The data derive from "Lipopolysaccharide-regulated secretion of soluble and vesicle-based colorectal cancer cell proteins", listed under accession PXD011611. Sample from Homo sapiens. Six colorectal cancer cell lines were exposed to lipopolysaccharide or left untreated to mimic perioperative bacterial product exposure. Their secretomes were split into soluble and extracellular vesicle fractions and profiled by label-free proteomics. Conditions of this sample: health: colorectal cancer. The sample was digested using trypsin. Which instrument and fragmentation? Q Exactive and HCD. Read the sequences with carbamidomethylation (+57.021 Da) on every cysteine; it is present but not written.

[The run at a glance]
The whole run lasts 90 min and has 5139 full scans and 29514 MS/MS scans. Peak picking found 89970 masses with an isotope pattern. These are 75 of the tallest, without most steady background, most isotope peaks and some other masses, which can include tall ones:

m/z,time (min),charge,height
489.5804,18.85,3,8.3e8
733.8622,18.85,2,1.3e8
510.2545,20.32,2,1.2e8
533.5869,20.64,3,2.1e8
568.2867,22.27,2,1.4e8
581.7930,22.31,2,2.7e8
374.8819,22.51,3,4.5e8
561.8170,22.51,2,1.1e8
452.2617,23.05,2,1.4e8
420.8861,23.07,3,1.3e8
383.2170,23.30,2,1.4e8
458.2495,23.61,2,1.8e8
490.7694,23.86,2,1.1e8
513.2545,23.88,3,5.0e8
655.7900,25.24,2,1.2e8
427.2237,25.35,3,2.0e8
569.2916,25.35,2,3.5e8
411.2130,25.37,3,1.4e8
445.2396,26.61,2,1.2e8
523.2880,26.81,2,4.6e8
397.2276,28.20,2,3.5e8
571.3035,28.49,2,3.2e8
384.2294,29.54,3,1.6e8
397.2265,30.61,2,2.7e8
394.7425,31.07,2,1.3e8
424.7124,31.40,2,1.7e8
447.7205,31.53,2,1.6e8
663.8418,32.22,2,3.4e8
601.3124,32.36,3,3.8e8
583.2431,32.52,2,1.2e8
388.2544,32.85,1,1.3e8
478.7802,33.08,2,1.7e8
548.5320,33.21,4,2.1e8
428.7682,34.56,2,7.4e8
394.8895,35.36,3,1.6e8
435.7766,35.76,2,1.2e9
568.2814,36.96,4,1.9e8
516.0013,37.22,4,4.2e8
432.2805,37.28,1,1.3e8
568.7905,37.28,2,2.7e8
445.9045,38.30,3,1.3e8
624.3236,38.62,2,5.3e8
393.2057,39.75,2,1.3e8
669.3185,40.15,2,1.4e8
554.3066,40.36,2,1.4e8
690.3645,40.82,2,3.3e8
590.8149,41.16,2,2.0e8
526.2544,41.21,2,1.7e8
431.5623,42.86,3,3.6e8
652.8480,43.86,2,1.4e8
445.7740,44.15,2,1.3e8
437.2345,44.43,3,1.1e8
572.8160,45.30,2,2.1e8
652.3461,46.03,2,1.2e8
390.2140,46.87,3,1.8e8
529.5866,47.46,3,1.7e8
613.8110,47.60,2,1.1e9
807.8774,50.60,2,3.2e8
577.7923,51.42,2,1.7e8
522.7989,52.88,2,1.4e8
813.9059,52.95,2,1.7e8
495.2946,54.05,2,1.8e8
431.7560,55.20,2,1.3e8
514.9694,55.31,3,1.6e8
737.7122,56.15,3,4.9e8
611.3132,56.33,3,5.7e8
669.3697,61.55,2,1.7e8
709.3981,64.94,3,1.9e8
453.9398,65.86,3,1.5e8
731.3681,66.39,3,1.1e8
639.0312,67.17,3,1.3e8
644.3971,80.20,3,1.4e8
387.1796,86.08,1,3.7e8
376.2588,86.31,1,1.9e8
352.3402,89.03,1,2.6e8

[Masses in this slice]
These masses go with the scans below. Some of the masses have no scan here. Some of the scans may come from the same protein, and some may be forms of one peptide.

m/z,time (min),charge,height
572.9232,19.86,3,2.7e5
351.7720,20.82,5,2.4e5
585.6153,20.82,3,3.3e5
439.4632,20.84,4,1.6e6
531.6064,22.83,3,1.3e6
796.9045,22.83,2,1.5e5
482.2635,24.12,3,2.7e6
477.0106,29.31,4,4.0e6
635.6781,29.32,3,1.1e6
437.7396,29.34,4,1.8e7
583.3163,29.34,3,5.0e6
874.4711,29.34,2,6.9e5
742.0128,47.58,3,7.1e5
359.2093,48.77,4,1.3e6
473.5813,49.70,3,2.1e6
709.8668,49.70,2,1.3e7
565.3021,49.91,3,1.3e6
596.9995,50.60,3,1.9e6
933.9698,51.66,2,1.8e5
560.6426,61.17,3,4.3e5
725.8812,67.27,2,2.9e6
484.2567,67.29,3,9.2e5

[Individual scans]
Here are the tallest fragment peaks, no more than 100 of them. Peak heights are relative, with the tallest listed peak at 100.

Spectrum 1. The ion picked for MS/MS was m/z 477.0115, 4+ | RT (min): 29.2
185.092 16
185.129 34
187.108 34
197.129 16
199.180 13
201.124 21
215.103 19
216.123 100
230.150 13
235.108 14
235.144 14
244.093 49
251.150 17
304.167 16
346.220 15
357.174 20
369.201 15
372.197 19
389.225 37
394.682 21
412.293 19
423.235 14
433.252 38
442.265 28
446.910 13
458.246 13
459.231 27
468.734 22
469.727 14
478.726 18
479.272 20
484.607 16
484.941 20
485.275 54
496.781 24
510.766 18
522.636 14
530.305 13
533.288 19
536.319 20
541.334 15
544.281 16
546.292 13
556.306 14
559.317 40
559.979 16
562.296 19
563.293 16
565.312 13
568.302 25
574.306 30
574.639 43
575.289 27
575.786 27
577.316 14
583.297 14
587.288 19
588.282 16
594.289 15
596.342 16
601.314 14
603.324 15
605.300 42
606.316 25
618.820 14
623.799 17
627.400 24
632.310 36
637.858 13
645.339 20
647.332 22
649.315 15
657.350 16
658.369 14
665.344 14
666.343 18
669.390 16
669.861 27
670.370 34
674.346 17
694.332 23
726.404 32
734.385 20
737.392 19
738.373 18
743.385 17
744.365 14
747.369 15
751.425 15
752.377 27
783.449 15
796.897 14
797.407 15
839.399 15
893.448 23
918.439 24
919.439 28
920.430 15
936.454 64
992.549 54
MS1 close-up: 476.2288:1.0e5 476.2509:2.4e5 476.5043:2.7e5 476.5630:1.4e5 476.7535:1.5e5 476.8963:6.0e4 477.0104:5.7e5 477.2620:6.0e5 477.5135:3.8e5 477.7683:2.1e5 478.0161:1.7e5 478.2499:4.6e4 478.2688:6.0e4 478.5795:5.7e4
What it could be: {"AIKVEQATKPSFESGR(+0.98)R": 0.80, "AIKVEQATKPSFESGRR(+0.98)": 0.10}
The fragments leave the site open.
From: RNA-binding motif protein, X chromosome (RBMX, P38159)
Fragments explained for the leading candidate:
m/z 185.129: b2
m/z 357.174: internal-VEQ
m/z 372.197: y3-17
m/z 389.225: y3
m/z 412.293: b4
m/z 458.246: y4-18
m/z 459.231: y4-17
m/z 468.734: y8^2
m/z 485.275: internal-KVEQ
m/z 541.334: b5
m/z 574.306: y15^3
m/z 574.639: y15^3+i
m/z 583.297: y10^2
m/z 587.288: y5-18
m/z 588.282: y5-17
m/z 605.300: y5
m/z 618.820: y11^2
m/z 669.390: b6
m/z 674.346: y12-17^2
m/z 738.373: y13-18^2
m/z 747.369: y13^2
m/z 752.377: y6
m/z 796.897: y14^2
m/z 839.399: y7
m/z 918.439: y8-18
m/z 919.439: y8-17
m/z 936.454: y8

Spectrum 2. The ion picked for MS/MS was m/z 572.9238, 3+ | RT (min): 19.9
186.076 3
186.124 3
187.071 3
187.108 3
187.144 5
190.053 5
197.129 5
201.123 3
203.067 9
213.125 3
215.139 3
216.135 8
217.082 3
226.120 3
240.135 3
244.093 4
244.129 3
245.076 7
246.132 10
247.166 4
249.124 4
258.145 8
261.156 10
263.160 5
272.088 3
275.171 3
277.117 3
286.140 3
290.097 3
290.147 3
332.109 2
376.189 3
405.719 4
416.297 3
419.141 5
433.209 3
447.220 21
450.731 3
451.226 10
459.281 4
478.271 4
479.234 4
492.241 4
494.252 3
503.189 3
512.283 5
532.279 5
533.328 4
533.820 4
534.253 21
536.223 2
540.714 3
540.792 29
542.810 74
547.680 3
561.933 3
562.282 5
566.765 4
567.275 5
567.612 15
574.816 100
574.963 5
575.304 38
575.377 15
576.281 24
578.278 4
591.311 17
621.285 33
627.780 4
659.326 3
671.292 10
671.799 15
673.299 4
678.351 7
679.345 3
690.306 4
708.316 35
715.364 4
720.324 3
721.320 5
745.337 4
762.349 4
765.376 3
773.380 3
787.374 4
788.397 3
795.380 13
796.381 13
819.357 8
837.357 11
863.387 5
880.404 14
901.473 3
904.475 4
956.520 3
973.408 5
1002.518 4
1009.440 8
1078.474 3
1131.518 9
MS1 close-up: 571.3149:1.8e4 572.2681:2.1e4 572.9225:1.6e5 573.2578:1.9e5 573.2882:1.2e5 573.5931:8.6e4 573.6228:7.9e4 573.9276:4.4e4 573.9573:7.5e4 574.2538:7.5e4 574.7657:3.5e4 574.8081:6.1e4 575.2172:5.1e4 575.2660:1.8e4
What it could be: {"SKEFVSSDESSSGENK": 0.99}
From: FACT complex subunit SSRP1 (SSRP1, Q08945)
Peaks accounted for:
m/z 216.135: b2
m/z 244.129: y2-17
m/z 261.156: y2
m/z 272.088: internal-SSD-18
m/z 290.097: internal-SSD
m/z 332.109: internal-SDE
m/z 376.189: internal-EFV
m/z 419.141: internal-SSDE
m/z 447.220: y4
m/z 492.241: b4
m/z 534.253: y5
m/z 591.311: b5
m/z 621.285: y6
m/z 678.351: b6
m/z 690.306: y7-18
m/z 708.316: y7
m/z 765.376: b7
m/z 819.357: y8-18
m/z 837.357: y8
m/z 863.387: b8-17
m/z 880.404: b8
m/z 1009.440: b9
m/z 1078.474: b10-18

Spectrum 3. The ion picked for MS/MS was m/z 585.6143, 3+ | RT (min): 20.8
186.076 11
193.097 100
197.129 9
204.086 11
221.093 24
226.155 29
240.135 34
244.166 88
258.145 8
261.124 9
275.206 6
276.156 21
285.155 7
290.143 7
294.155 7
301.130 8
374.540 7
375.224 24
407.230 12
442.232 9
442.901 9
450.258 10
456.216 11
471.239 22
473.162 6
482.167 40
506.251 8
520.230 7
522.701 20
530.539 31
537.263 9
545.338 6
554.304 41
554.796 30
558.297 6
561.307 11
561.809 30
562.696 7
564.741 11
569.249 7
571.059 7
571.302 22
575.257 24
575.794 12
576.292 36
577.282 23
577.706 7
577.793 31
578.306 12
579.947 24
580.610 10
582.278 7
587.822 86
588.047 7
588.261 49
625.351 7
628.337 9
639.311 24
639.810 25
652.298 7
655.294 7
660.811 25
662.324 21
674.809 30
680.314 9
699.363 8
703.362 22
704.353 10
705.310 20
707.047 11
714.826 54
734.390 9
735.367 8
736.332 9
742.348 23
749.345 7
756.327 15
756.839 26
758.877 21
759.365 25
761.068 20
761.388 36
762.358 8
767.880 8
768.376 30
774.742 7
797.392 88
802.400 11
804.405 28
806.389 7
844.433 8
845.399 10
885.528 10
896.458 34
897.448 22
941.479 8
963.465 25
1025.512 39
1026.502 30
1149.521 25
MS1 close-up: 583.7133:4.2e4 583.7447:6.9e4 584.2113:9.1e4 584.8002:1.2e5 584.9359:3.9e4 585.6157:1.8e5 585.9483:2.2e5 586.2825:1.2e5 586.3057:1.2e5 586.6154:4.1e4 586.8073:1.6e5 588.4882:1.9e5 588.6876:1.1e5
What it could be: {"GYEKKPYCNAHYPK": 0.90}
From: LIM and SH3 domain protein 1 (LASP1, Q14847) (or a close relative)
Peaks accounted for:
m/z 193.097: a2
m/z 221.093: b2
m/z 226.155: y2-18
m/z 244.166: y2
m/z 407.230: y3
m/z 575.257: y9^2
m/z 579.947: precursor-17^3
m/z 639.311: y10^2
m/z 639.810: y10^2+i
m/z 674.809: b11^2
m/z 703.362: y11^2
m/z 758.877: y12-18^2
m/z 759.365: y12-17^2
m/z 767.880: y12^2
m/z 1149.521: y9

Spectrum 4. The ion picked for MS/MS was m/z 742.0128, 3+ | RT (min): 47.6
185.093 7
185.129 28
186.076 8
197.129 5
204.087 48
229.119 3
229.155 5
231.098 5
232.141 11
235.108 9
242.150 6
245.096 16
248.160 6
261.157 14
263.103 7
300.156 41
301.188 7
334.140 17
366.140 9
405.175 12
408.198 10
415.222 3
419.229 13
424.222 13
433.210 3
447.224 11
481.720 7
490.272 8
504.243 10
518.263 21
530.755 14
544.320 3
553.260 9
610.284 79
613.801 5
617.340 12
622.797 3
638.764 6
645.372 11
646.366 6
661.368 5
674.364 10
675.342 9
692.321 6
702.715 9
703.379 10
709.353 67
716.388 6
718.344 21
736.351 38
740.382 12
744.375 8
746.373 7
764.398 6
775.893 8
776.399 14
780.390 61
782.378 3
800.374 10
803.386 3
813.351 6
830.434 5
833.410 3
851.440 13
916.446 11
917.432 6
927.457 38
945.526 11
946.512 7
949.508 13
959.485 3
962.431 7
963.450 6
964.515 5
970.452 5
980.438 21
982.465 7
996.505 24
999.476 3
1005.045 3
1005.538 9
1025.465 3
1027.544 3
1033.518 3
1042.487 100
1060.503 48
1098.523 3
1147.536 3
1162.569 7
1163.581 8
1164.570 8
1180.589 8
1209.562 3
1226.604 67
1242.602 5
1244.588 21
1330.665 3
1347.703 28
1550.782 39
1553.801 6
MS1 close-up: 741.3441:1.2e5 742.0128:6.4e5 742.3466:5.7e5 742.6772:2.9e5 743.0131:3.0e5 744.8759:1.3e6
What it could be: {"KEETFTPM(+15.99)PSPYYM(+15.99)ELTK": 0.90}
From: DNA replication complex GINS protein PSF2 (GINS2, Q9Y248)
Peaks accounted for:
m/z 185.093: b3-18^2
m/z 248.160: y2
m/z 408.198: b7-18^2
m/z 447.224: internal-TFTP
m/z 481.720: b8-18^2
m/z 530.755: y8^2
m/z 622.797: y10^2
m/z 718.344: b6-18
m/z 736.351: b6
m/z 782.378: y6-18
m/z 813.351: internal-PYYM(+15.99)EL
m/z 833.410: b7
m/z 916.446: b8-64
m/z 962.431: b8-18
m/z 963.450: y7
m/z 980.438: b8
m/z 996.505: y8-64
m/z 1042.487: y8-18
m/z 1060.503: y8
m/z 1147.536: y9
m/z 1180.589: y10-64
m/z 1244.588: y10

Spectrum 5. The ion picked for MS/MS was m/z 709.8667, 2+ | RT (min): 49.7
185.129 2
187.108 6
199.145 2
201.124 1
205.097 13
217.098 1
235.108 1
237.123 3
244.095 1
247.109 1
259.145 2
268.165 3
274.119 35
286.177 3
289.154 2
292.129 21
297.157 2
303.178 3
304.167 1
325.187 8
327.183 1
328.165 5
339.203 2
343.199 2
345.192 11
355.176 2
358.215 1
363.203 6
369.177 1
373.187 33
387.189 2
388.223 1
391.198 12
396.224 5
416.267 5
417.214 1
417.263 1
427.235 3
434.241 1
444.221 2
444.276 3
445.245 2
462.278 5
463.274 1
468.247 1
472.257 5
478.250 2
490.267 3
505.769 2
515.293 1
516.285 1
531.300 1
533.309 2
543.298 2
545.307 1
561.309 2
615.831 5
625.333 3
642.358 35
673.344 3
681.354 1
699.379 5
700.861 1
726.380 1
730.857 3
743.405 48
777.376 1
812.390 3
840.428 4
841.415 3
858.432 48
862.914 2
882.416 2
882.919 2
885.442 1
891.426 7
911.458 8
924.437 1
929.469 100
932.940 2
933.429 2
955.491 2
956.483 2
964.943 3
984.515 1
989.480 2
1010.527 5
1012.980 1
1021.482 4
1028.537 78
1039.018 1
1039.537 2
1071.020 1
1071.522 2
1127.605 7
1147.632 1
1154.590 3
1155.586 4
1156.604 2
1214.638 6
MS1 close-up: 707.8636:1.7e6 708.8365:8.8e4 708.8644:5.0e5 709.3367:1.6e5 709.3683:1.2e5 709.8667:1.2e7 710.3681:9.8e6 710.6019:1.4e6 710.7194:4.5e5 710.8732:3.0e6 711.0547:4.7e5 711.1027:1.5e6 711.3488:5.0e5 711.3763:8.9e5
What it could be: {"GFSVVADTPELQR": 0.99}
From: LIM and SH3 domain protein 1 (LASP1, Q14847)
Peaks accounted for:
m/z 187.108: internal-SV
m/z 199.145: internal-VV
m/z 205.097: b2
m/z 217.098: internal-FS-18
m/z 235.108: internal-FS
m/z 268.165: internal-SVV-18
m/z 274.119: b3-18
m/z 286.177: internal-SVV
m/z 292.129: b3
m/z 303.178: y2
m/z 363.203: y6-18^2
m/z 373.187: b4-18
m/z 387.189: internal-VADT
m/z 391.198: b4
m/z 468.247: internal-PELQ
m/z 472.257: b5-18
m/z 490.267: b5
m/z 505.769: y9-18^2
m/z 533.309: a6
m/z 543.298: b6-18
m/z 545.307: y4
m/z 561.309: b6
m/z 625.333: y5-17
m/z 642.358: y5
m/z 681.354: y12^2
m/z 700.861: precursor-18^2
m/z 726.380: y6-17
m/z 743.405: y6
m/z 777.376: b8
m/z 840.428: y7-18
m/z 858.432: y7
m/z 911.458: y8-18
m/z 929.469: y8
m/z 1010.527: y9-18
m/z 1028.537: y9
m/z 1127.605: y10
m/z 1214.638: y11

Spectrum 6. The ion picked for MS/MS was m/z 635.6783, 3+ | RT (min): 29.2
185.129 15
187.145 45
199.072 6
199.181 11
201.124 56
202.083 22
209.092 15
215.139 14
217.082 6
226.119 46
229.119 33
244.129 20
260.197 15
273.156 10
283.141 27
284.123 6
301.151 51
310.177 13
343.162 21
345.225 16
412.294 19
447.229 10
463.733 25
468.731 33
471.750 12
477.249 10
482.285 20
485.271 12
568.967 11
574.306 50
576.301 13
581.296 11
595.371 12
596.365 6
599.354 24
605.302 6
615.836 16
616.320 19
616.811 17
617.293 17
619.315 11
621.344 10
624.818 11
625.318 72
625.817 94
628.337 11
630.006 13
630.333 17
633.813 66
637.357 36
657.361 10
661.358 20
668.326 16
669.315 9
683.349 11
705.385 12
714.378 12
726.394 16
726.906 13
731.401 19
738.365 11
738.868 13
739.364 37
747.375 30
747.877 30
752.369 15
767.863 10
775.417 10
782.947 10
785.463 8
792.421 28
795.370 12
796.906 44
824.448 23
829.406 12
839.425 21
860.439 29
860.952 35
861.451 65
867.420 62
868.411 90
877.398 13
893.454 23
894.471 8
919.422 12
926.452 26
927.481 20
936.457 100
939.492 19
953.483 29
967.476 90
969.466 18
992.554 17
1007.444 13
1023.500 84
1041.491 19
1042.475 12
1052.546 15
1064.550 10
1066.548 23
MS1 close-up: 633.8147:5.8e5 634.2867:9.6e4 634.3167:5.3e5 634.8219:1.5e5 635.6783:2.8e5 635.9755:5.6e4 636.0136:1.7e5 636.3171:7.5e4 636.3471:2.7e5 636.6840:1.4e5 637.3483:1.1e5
What it could be: {"AIKVEQATKPSFESGR(+0.98)R": 0.35, "other": 0.65}
From: RNA-binding motif protein, X chromosome (RBMX, P38159), if the peptide is right
Peaks accounted for:
m/z 185.129: b2
m/z 412.294: b4
m/z 468.731: y8^2
m/z 574.306: y15^3
m/z 605.302: y5
m/z 630.006: precursor-17^3
m/z 738.365: y13-18^2
m/z 738.868: y13-18^2+i
m/z 747.375: y13^2
m/z 747.877: y13^2+i
m/z 752.369: y6
m/z 796.906: y14^2
m/z 824.448: b8-17
m/z 860.952: y15^2
m/z 861.451: y15^2+i
m/z 919.422: y8-17
m/z 936.457: y8
m/z 1064.550: y9

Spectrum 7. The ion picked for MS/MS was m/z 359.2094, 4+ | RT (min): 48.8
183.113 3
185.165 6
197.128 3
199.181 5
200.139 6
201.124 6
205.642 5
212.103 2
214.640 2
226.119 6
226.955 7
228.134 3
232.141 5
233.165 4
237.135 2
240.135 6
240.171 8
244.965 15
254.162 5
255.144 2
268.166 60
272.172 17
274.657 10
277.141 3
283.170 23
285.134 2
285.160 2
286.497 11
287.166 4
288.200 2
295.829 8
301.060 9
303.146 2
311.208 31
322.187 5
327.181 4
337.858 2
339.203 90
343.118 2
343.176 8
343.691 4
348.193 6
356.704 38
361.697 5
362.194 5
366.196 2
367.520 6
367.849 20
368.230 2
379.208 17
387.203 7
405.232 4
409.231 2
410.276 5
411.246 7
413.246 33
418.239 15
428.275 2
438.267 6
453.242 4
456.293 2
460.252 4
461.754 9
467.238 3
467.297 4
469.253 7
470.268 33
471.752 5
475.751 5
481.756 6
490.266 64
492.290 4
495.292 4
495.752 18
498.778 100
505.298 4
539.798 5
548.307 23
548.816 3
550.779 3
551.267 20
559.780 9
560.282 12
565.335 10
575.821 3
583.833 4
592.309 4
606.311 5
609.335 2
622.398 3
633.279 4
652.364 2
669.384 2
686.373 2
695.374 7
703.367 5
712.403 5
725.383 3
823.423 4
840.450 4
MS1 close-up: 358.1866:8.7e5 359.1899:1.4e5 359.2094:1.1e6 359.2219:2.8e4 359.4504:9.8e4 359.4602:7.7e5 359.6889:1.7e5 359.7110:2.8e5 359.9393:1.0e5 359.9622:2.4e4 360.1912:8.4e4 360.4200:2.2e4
What it could be: {"PGLAVGNLFHRPR": 0.99}
From: Renin receptor (ATP6AP2, O75787)
Peaks accounted for:
m/z 200.139: internal-NL-28
m/z 214.640: y3^2
m/z 228.134: internal-NL
m/z 240.171: a3
m/z 254.162: y2-18
m/z 255.144: y2-17
m/z 268.166: b3
m/z 272.172: y2
m/z 274.657: y4-17^2
m/z 283.170: y4^2
m/z 285.134: internal-FH
m/z 311.208: a4
m/z 339.203: b4
m/z 348.193: y5-17^2
m/z 356.704: y5^2
m/z 410.276: a5
m/z 411.246: y3-17
m/z 413.246: y6^2
m/z 428.275: y3
m/z 438.267: b5
m/z 461.754: y7-17^2
m/z 467.297: a6
m/z 470.268: y7^2
m/z 490.266: y8-17^2
m/z 495.292: b6
m/z 498.778: y8^2
m/z 539.798: y9-17^2
m/z 548.307: y9^2
m/z 565.335: y4
m/z 583.833: y10^2
m/z 592.309: b7-17
m/z 609.335: b7
m/z 695.374: y5-17
m/z 712.403: y5

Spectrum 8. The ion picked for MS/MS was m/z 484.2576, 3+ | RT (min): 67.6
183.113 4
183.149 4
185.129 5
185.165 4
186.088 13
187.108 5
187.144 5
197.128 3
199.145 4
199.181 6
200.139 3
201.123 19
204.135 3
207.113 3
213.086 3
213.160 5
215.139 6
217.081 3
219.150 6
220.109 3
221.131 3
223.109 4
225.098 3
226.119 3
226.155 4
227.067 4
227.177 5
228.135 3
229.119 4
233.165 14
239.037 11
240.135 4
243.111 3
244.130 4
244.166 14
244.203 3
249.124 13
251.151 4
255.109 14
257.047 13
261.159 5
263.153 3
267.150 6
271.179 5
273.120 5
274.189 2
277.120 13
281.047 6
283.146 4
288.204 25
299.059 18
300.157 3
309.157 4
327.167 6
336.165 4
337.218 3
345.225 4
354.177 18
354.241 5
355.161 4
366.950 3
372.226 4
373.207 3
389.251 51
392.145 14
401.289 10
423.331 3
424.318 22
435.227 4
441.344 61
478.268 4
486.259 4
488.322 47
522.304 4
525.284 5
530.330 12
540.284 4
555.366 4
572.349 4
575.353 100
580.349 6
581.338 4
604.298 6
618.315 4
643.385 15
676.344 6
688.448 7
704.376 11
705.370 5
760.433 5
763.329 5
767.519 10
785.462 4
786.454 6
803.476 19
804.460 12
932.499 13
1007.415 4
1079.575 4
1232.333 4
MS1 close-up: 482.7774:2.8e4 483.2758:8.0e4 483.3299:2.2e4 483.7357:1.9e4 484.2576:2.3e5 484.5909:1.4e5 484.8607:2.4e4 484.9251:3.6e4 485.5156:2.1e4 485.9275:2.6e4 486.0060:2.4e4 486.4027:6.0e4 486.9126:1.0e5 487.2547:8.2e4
What it could be: {"ANSVFEDLSVTLR": 0.99}
From: Renin receptor (ATP6AP2, O75787)
Peaks accounted for:
m/z 186.088: b2
m/z 255.109: b3-18
m/z 271.179: y2-17
m/z 273.120: b3
m/z 288.204: y2
m/z 354.177: b4-18
m/z 355.161: b4-17
m/z 372.226: y3-17
m/z 389.251: y3
m/z 392.145: internal-FED
m/z 488.322: y4
m/z 540.284: y9^2
m/z 575.353: y5
m/z 763.329: b7
m/z 785.462: y7-18
m/z 932.499: y8
m/z 1079.575: y9

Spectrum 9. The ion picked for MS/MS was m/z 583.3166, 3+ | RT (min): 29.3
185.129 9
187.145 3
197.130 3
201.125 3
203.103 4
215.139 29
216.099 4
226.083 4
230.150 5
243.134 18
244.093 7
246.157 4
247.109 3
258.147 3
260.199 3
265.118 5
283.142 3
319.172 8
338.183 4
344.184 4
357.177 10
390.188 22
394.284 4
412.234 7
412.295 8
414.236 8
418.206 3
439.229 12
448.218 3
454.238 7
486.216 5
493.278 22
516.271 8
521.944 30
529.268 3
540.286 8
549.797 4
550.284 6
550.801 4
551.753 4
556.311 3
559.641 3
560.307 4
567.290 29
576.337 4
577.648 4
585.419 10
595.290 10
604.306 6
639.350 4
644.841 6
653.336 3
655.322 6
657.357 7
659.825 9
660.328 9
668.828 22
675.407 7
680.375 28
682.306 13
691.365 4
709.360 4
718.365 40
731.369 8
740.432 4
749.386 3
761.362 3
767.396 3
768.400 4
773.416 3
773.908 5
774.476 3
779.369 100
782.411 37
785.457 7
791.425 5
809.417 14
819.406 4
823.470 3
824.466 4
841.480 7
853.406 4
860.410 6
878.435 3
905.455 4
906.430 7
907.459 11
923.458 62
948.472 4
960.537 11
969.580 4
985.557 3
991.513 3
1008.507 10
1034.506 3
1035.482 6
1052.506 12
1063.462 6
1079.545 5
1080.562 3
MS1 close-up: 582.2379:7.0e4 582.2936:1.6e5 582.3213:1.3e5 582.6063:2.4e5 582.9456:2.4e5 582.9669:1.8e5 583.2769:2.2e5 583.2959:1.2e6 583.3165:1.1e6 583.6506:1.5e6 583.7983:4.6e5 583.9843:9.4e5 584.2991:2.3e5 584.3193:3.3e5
What it could be: {"AIKVEQATKPSFESGR": 0.99}
From: RNA-binding motif protein, X chromosome (RBMX, P38159)
Peaks accounted for:
m/z 185.129: b2
m/z 216.099: y4-17^2
m/z 230.150: internal-TK
m/z 319.172: y3
m/z 357.177: internal-VEQ
m/z 390.188: y7^2
m/z 394.284: b4-18
m/z 412.234: b8-18^2
m/z 412.295: b4
m/z 414.236: internal-TKPS
m/z 448.218: y4
m/z 454.238: y8^2
m/z 521.944: y14^3
m/z 540.286: y10^2
m/z 559.641: y15^3
m/z 577.648: precursor-17^3
m/z 595.290: y5
m/z 604.306: y11^2
m/z 659.825: y12-18^2
m/z 660.328: y12-17^2
m/z 668.828: y12^2
m/z 682.306: y6
m/z 709.360: y13-18^2
m/z 718.365: y13^2
m/z 740.432: b7
m/z 761.362: y7-18
m/z 773.416: y14-18^2
m/z 773.908: y14-17^2
m/z 779.369: y7
m/z 782.411: y14^2
m/z 823.470: b8-18
m/z 824.466: b8-17
m/z 841.480: b8
m/z 907.459: y8
m/z 969.580: b9
m/z 1008.507: y9
m/z 1079.545: y10

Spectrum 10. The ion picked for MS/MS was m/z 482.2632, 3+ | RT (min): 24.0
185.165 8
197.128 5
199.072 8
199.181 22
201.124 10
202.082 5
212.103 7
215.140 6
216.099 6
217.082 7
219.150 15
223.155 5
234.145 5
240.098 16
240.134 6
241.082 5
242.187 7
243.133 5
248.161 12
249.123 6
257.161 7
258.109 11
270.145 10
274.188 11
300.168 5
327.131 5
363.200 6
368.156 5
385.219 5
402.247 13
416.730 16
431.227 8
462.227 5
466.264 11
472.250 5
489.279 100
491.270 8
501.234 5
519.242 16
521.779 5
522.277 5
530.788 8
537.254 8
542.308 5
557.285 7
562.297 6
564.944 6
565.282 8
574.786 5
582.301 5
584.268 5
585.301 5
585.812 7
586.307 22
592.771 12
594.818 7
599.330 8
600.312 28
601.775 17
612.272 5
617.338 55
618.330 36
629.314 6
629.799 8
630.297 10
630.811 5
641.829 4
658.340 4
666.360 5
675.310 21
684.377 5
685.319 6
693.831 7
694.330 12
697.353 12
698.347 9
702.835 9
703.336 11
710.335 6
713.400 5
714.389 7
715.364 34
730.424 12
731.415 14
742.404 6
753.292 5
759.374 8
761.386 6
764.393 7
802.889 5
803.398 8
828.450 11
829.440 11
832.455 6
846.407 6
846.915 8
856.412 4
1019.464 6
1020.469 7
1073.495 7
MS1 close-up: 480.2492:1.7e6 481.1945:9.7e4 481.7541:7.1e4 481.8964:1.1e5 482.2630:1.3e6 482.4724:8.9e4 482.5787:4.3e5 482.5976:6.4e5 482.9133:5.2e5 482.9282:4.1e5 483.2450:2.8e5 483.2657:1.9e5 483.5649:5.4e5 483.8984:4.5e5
What it could be: {"LKQQ(+0.98)SELQSQVR": 0.50, "LKQ(+0.98)QSELQSQVR": 0.45}
The fragments leave the site open.
From: LIM and SH3 domain protein 1 (LASP1, Q14847)
Fragments explained for the leading candidate:
m/z 242.187: b2
m/z 257.161: y2-17
m/z 274.188: y2
m/z 300.168: y5-18^2
m/z 385.219: y3-17
m/z 402.247: y3
m/z 472.250: y4-17
m/z 489.279: y4
m/z 522.277: b9^2
m/z 586.307: b10^2
m/z 599.330: y5-18
m/z 600.312: y5-17
m/z 617.338: y5
m/z 697.353: b6-18
m/z 713.400: y6-17
m/z 715.364: b6
m/z 730.424: y6
m/z 828.450: b7

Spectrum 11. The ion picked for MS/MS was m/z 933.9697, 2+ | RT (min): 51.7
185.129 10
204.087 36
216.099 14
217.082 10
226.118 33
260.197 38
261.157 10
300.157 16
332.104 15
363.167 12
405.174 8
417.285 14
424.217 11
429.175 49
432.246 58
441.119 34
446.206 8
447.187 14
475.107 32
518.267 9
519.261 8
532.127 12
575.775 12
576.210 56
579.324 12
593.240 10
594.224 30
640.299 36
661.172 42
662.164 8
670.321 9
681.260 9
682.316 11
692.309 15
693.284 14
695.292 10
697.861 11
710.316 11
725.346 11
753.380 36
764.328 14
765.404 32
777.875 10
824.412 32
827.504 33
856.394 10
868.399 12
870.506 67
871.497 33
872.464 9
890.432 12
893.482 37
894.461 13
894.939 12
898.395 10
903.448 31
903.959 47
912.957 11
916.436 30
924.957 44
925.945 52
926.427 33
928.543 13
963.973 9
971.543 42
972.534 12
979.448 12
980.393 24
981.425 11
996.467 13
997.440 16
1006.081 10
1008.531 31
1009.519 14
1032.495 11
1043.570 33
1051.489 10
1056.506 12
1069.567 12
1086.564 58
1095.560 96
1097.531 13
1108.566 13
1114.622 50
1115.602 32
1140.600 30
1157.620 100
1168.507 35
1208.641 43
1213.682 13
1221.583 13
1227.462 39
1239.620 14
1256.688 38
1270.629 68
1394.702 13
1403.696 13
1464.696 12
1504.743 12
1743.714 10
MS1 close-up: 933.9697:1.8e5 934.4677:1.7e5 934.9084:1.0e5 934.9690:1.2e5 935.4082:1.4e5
What it could be: {"QSFTM(+15.99)VADTPENLR(+0.98)LK": 0.90}
From: LIM and SH3 domain protein 1 (LASP1, Q14847)
Peaks accounted for:
m/z 216.099: b2
m/z 260.197: y2
m/z 363.167: b3
m/z 417.285: y3
m/z 446.206: b4-18
m/z 447.187: b4-17
m/z 593.240: b5-18
m/z 594.224: b5-17
m/z 692.309: b6-18
m/z 693.284: b6-17
m/z 710.316: b6
m/z 764.328: b7-17
m/z 870.506: y7
m/z 924.957: precursor-18^2
m/z 971.543: y8
m/z 980.393: b9-17
m/z 997.440: b9
m/z 1069.567: y9-17
m/z 1086.564: y9
m/z 1140.600: y10-17
m/z 1157.620: y10
m/z 1256.688: y11
m/z 1403.696: y12
m/z 1504.743: y13

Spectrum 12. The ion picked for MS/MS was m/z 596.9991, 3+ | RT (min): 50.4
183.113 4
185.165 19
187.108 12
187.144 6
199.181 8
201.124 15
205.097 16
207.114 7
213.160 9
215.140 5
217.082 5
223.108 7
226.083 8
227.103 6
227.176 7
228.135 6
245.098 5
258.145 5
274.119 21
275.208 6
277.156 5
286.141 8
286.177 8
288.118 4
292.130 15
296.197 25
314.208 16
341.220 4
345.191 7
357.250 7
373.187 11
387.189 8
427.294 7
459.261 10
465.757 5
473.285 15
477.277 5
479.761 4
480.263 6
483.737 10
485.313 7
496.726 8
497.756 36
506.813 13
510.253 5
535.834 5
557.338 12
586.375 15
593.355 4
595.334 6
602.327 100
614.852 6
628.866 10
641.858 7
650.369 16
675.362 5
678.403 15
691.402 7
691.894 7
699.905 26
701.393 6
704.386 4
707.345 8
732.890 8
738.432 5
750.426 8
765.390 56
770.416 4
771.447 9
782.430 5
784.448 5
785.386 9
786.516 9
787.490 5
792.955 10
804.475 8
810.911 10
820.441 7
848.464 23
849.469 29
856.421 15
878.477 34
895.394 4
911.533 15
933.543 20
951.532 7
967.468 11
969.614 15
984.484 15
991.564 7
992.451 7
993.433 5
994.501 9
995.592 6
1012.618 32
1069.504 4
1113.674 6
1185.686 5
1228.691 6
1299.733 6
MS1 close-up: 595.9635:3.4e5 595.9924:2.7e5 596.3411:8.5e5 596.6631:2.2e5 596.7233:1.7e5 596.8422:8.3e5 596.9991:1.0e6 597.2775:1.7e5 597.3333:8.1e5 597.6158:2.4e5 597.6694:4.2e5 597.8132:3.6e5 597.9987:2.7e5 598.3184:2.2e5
Compared with scan 5, the neutral mass is about 370.26 Da heavier. The peaks in common include that scan's b2 and b3. Shifted by that mass: that scan's y5 to 1012.618 (y8 here), y6 to 1113.674 (y9 here), y7 to 1228.691 (y10 here), y8 to 1299.733 (y11 here).
What it could be: {"GFSVVADTPELQ(+0.98)RIKK": 0.90}
From: LIM and SH3 domain protein 1 (LASP1, Q14847)
Peaks accounted for:
m/z 205.097: b2
m/z 274.119: b3-18
m/z 275.208: y2
m/z 286.141: internal-VAD
m/z 286.177: internal-SVV
m/z 288.118: internal-ADT
m/z 292.130: b3
m/z 373.187: b4-18
m/z 387.189: internal-VADT
m/z 506.813: y8^2
m/z 557.338: y9^2
m/z 614.852: y10^2
m/z 641.858: y11-17^2
m/z 650.369: y11^2
m/z 699.905: y12^2
m/z 784.448: y14-17^2
m/z 786.516: y6
m/z 792.955: y14^2
m/z 856.421: b9-18
m/z 995.592: y8-17
m/z 1012.618: y8
m/z 1113.674: y9
m/z 1228.691: y10
m/z 1299.733: y11

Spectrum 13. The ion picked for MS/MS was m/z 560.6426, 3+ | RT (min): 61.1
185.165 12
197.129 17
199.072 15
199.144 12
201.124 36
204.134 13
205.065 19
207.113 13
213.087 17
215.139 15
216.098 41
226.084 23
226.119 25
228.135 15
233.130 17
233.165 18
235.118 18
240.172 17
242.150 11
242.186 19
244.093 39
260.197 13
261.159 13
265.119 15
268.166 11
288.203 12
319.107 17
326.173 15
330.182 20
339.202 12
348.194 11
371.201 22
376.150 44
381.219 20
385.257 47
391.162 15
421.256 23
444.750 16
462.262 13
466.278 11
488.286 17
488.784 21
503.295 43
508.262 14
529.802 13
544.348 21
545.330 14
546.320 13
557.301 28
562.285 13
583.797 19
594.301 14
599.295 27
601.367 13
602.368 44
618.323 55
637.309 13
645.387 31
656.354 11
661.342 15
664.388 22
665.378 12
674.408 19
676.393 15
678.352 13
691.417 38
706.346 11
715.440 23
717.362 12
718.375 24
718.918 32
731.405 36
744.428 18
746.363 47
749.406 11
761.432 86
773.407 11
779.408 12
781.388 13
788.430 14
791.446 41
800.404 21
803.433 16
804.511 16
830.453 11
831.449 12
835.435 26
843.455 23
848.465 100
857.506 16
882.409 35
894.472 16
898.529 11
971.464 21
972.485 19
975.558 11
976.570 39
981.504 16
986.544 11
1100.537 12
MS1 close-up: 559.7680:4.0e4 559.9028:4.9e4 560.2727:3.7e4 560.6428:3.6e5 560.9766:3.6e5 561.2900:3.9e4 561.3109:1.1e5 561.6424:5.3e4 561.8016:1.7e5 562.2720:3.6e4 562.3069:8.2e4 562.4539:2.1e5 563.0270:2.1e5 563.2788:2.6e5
What it could be: {"NEFSILKSPGSVVFR": 0.99}
From: Renin receptor (ATP6AP2, O75787)
Peaks accounted for:
m/z 216.098: a2
m/z 226.084: b2-18
m/z 244.093: b2
m/z 330.182: internal-FSI-18
m/z 348.194: internal-FSI
m/z 381.219: y7^2
m/z 391.162: b3
m/z 421.256: y3
m/z 488.784: y9^2
m/z 503.295: y4-17
m/z 545.330: y10^2
m/z 645.387: y12^2
m/z 718.918: y13^2
m/z 761.432: y7
m/z 830.453: y8-18
m/z 831.449: y8-18+i
m/z 848.465: y8

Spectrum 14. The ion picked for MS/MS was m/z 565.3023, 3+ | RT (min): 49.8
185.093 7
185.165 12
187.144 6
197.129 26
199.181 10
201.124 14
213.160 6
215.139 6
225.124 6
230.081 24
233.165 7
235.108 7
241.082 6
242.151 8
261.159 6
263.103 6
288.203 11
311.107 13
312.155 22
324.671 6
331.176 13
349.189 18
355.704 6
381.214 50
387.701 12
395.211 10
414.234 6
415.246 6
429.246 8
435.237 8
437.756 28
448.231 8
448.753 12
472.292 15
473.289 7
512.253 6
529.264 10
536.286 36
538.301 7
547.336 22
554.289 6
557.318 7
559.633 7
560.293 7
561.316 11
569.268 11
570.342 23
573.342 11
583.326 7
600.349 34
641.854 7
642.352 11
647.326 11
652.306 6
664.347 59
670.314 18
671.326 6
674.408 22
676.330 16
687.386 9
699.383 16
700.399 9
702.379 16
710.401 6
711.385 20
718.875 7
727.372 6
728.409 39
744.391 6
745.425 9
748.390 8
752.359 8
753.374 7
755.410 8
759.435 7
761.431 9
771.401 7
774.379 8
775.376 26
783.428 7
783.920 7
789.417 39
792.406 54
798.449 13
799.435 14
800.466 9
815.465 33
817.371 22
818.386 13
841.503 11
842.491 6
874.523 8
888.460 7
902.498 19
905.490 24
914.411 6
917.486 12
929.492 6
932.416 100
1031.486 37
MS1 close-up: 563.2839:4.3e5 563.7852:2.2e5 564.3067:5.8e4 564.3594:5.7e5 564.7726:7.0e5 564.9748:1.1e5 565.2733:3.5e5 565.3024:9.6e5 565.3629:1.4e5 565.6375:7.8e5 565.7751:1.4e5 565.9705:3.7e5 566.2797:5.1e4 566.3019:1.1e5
What it could be: {"PSTKDFLLQQTM(+15.99)LR": 0.99}
From: Lactoylglutathione lyase (GLO1, Q04760)
Peaks accounted for:
m/z 185.093: b2
m/z 288.203: y2
m/z 387.701: y6-18^2
m/z 395.211: b7^2
m/z 414.234: b4
m/z 435.237: y3
m/z 472.292: y4-64
m/z 529.264: b5
m/z 536.286: y4
m/z 559.633: precursor-17^3
m/z 583.326: y9^2
m/z 600.349: y5-64
m/z 647.326: y5-17
m/z 664.347: y5
m/z 676.330: b6
m/z 728.409: y6-64
m/z 755.410: y12^2
m/z 771.401: b7-18
m/z 775.376: y6-17
m/z 789.417: b7
m/z 792.406: y6
m/z 888.460: y7-17
m/z 902.498: b8
m/z 905.490: y7

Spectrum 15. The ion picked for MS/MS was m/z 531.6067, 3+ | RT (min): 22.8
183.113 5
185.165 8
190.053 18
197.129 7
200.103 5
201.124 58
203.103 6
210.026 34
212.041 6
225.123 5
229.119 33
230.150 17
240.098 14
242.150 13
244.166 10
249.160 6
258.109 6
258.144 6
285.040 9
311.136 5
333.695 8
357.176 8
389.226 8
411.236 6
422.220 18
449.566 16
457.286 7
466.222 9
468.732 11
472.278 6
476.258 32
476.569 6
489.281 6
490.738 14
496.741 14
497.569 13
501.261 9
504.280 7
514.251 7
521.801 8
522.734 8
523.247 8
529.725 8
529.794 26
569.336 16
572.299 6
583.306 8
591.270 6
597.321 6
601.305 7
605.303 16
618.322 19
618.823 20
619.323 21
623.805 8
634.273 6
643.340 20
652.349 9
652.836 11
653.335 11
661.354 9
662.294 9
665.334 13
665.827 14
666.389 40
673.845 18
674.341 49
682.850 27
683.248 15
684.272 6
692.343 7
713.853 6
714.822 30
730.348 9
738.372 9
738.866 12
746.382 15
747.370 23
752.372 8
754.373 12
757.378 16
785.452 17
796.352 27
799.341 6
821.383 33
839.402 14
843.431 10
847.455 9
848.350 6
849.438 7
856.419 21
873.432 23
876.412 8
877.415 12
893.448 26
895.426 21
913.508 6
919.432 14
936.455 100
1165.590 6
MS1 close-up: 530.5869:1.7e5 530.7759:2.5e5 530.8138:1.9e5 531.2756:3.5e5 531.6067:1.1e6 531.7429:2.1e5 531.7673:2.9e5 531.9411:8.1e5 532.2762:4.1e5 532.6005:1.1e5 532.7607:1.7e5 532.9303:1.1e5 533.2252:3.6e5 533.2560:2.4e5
What it could be: {"VEQATKPSFESGR(+0.98)R": 0.85, "VEQATKPSFESGRR(+0.98)": 0.05}
The fragments leave the site open.
From: RNA-binding motif protein, X chromosome (RBMX, P38159)
Fragments explained for the leading candidate:
m/z 201.124: a2
m/z 229.119: b2
m/z 357.176: b3
m/z 389.226: y3
m/z 468.732: y8^2
m/z 476.258: y4
m/z 583.306: y10^2
m/z 605.303: y5
m/z 618.823: y11^2
m/z 619.323: y11^2+i
m/z 673.845: y12-18^2
m/z 674.341: y12-17^2
m/z 682.850: y12^2
m/z 738.372: y13-18^2
m/z 738.866: y13-17^2
m/z 747.370: y13^2
m/z 752.372: y6
m/z 821.383: y7-18
m/z 839.402: y7
m/z 919.432: y8-17
m/z 936.455: y8
m/z 1165.590: y10

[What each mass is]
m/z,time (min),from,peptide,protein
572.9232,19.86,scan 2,SKEFVSSDESSSGENK,SSRP1
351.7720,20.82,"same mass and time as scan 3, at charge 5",GYEKKPYCNAHYPK,LASP1 (or a close relative)
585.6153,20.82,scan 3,GYEKKPYCNAHYPK,LASP1 (or a close relative)
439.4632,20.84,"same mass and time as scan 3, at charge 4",GYEKKPYCNAHYPK,LASP1 (or a close relative)
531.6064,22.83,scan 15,VEQATKPSFESGR(+0.98)R (site uncertain),RBMX
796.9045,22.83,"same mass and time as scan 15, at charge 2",VEQATKPSFESGR(+0.98)R (site uncertain),RBMX
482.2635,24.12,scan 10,LKQQ(+0.98)SELQSQVR (site uncertain),LASP1
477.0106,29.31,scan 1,AIKVEQATKPSFESGR(+0.98)R (site uncertain),RBMX
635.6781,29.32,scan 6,AIKVEQATKPSFESGR(+0.98)R (only a guess),"RBMX, if the peptide is right"
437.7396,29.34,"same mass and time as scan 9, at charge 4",AIKVEQATKPSFESGR,RBMX
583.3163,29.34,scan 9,AIKVEQATKPSFESGR,RBMX
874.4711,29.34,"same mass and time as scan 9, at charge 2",AIKVEQATKPSFESGR,RBMX
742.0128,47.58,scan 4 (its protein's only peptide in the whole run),KEETFTPM(+15.99)PSPYYM(+15.99)ELTK,GINS2 (rests on one peptide)
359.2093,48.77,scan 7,PGLAVGNLFHRPR,ATP6AP2
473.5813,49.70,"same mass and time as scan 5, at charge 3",GFSVVADTPELQR,LASP1
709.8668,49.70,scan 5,GFSVVADTPELQR,LASP1
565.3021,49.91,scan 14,PSTKDFLLQQTM(+15.99)LR,GLO1
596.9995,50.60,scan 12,GFSVVADTPELQ(+0.98)RIKK,LASP1
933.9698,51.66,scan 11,QSFTM(+15.99)VADTPENLR(+0.98)LK,LASP1
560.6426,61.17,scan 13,NEFSILKSPGSVVFR,ATP6AP2
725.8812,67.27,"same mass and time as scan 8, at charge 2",ANSVFEDLSVTLR,ATP6AP2
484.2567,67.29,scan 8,ANSVFEDLSVTLR,ATP6AP2

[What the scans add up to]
- Scans 1, 9 and 15: 3 peptides of RNA-binding motif protein, X chromosome (RBMX, P38159). These scans cover residues 78-94 of its 391 residues. Scan 6 may belong here too.
- Scans 3, 5, 10, 11 and 12: 5 peptides of LIM and SH3 domain protein 1 (LASP1, Q14847). These scans cover residues 46-85 and 97-112 of its 261 residues. 1 of the peptides could also come from a close relative.
- Scans 7, 8 and 13: 3 peptides of Renin receptor (ATP6AP2, O75787). These scans cover residues 17-31, 61-73 and 140-152 of its 350 residues.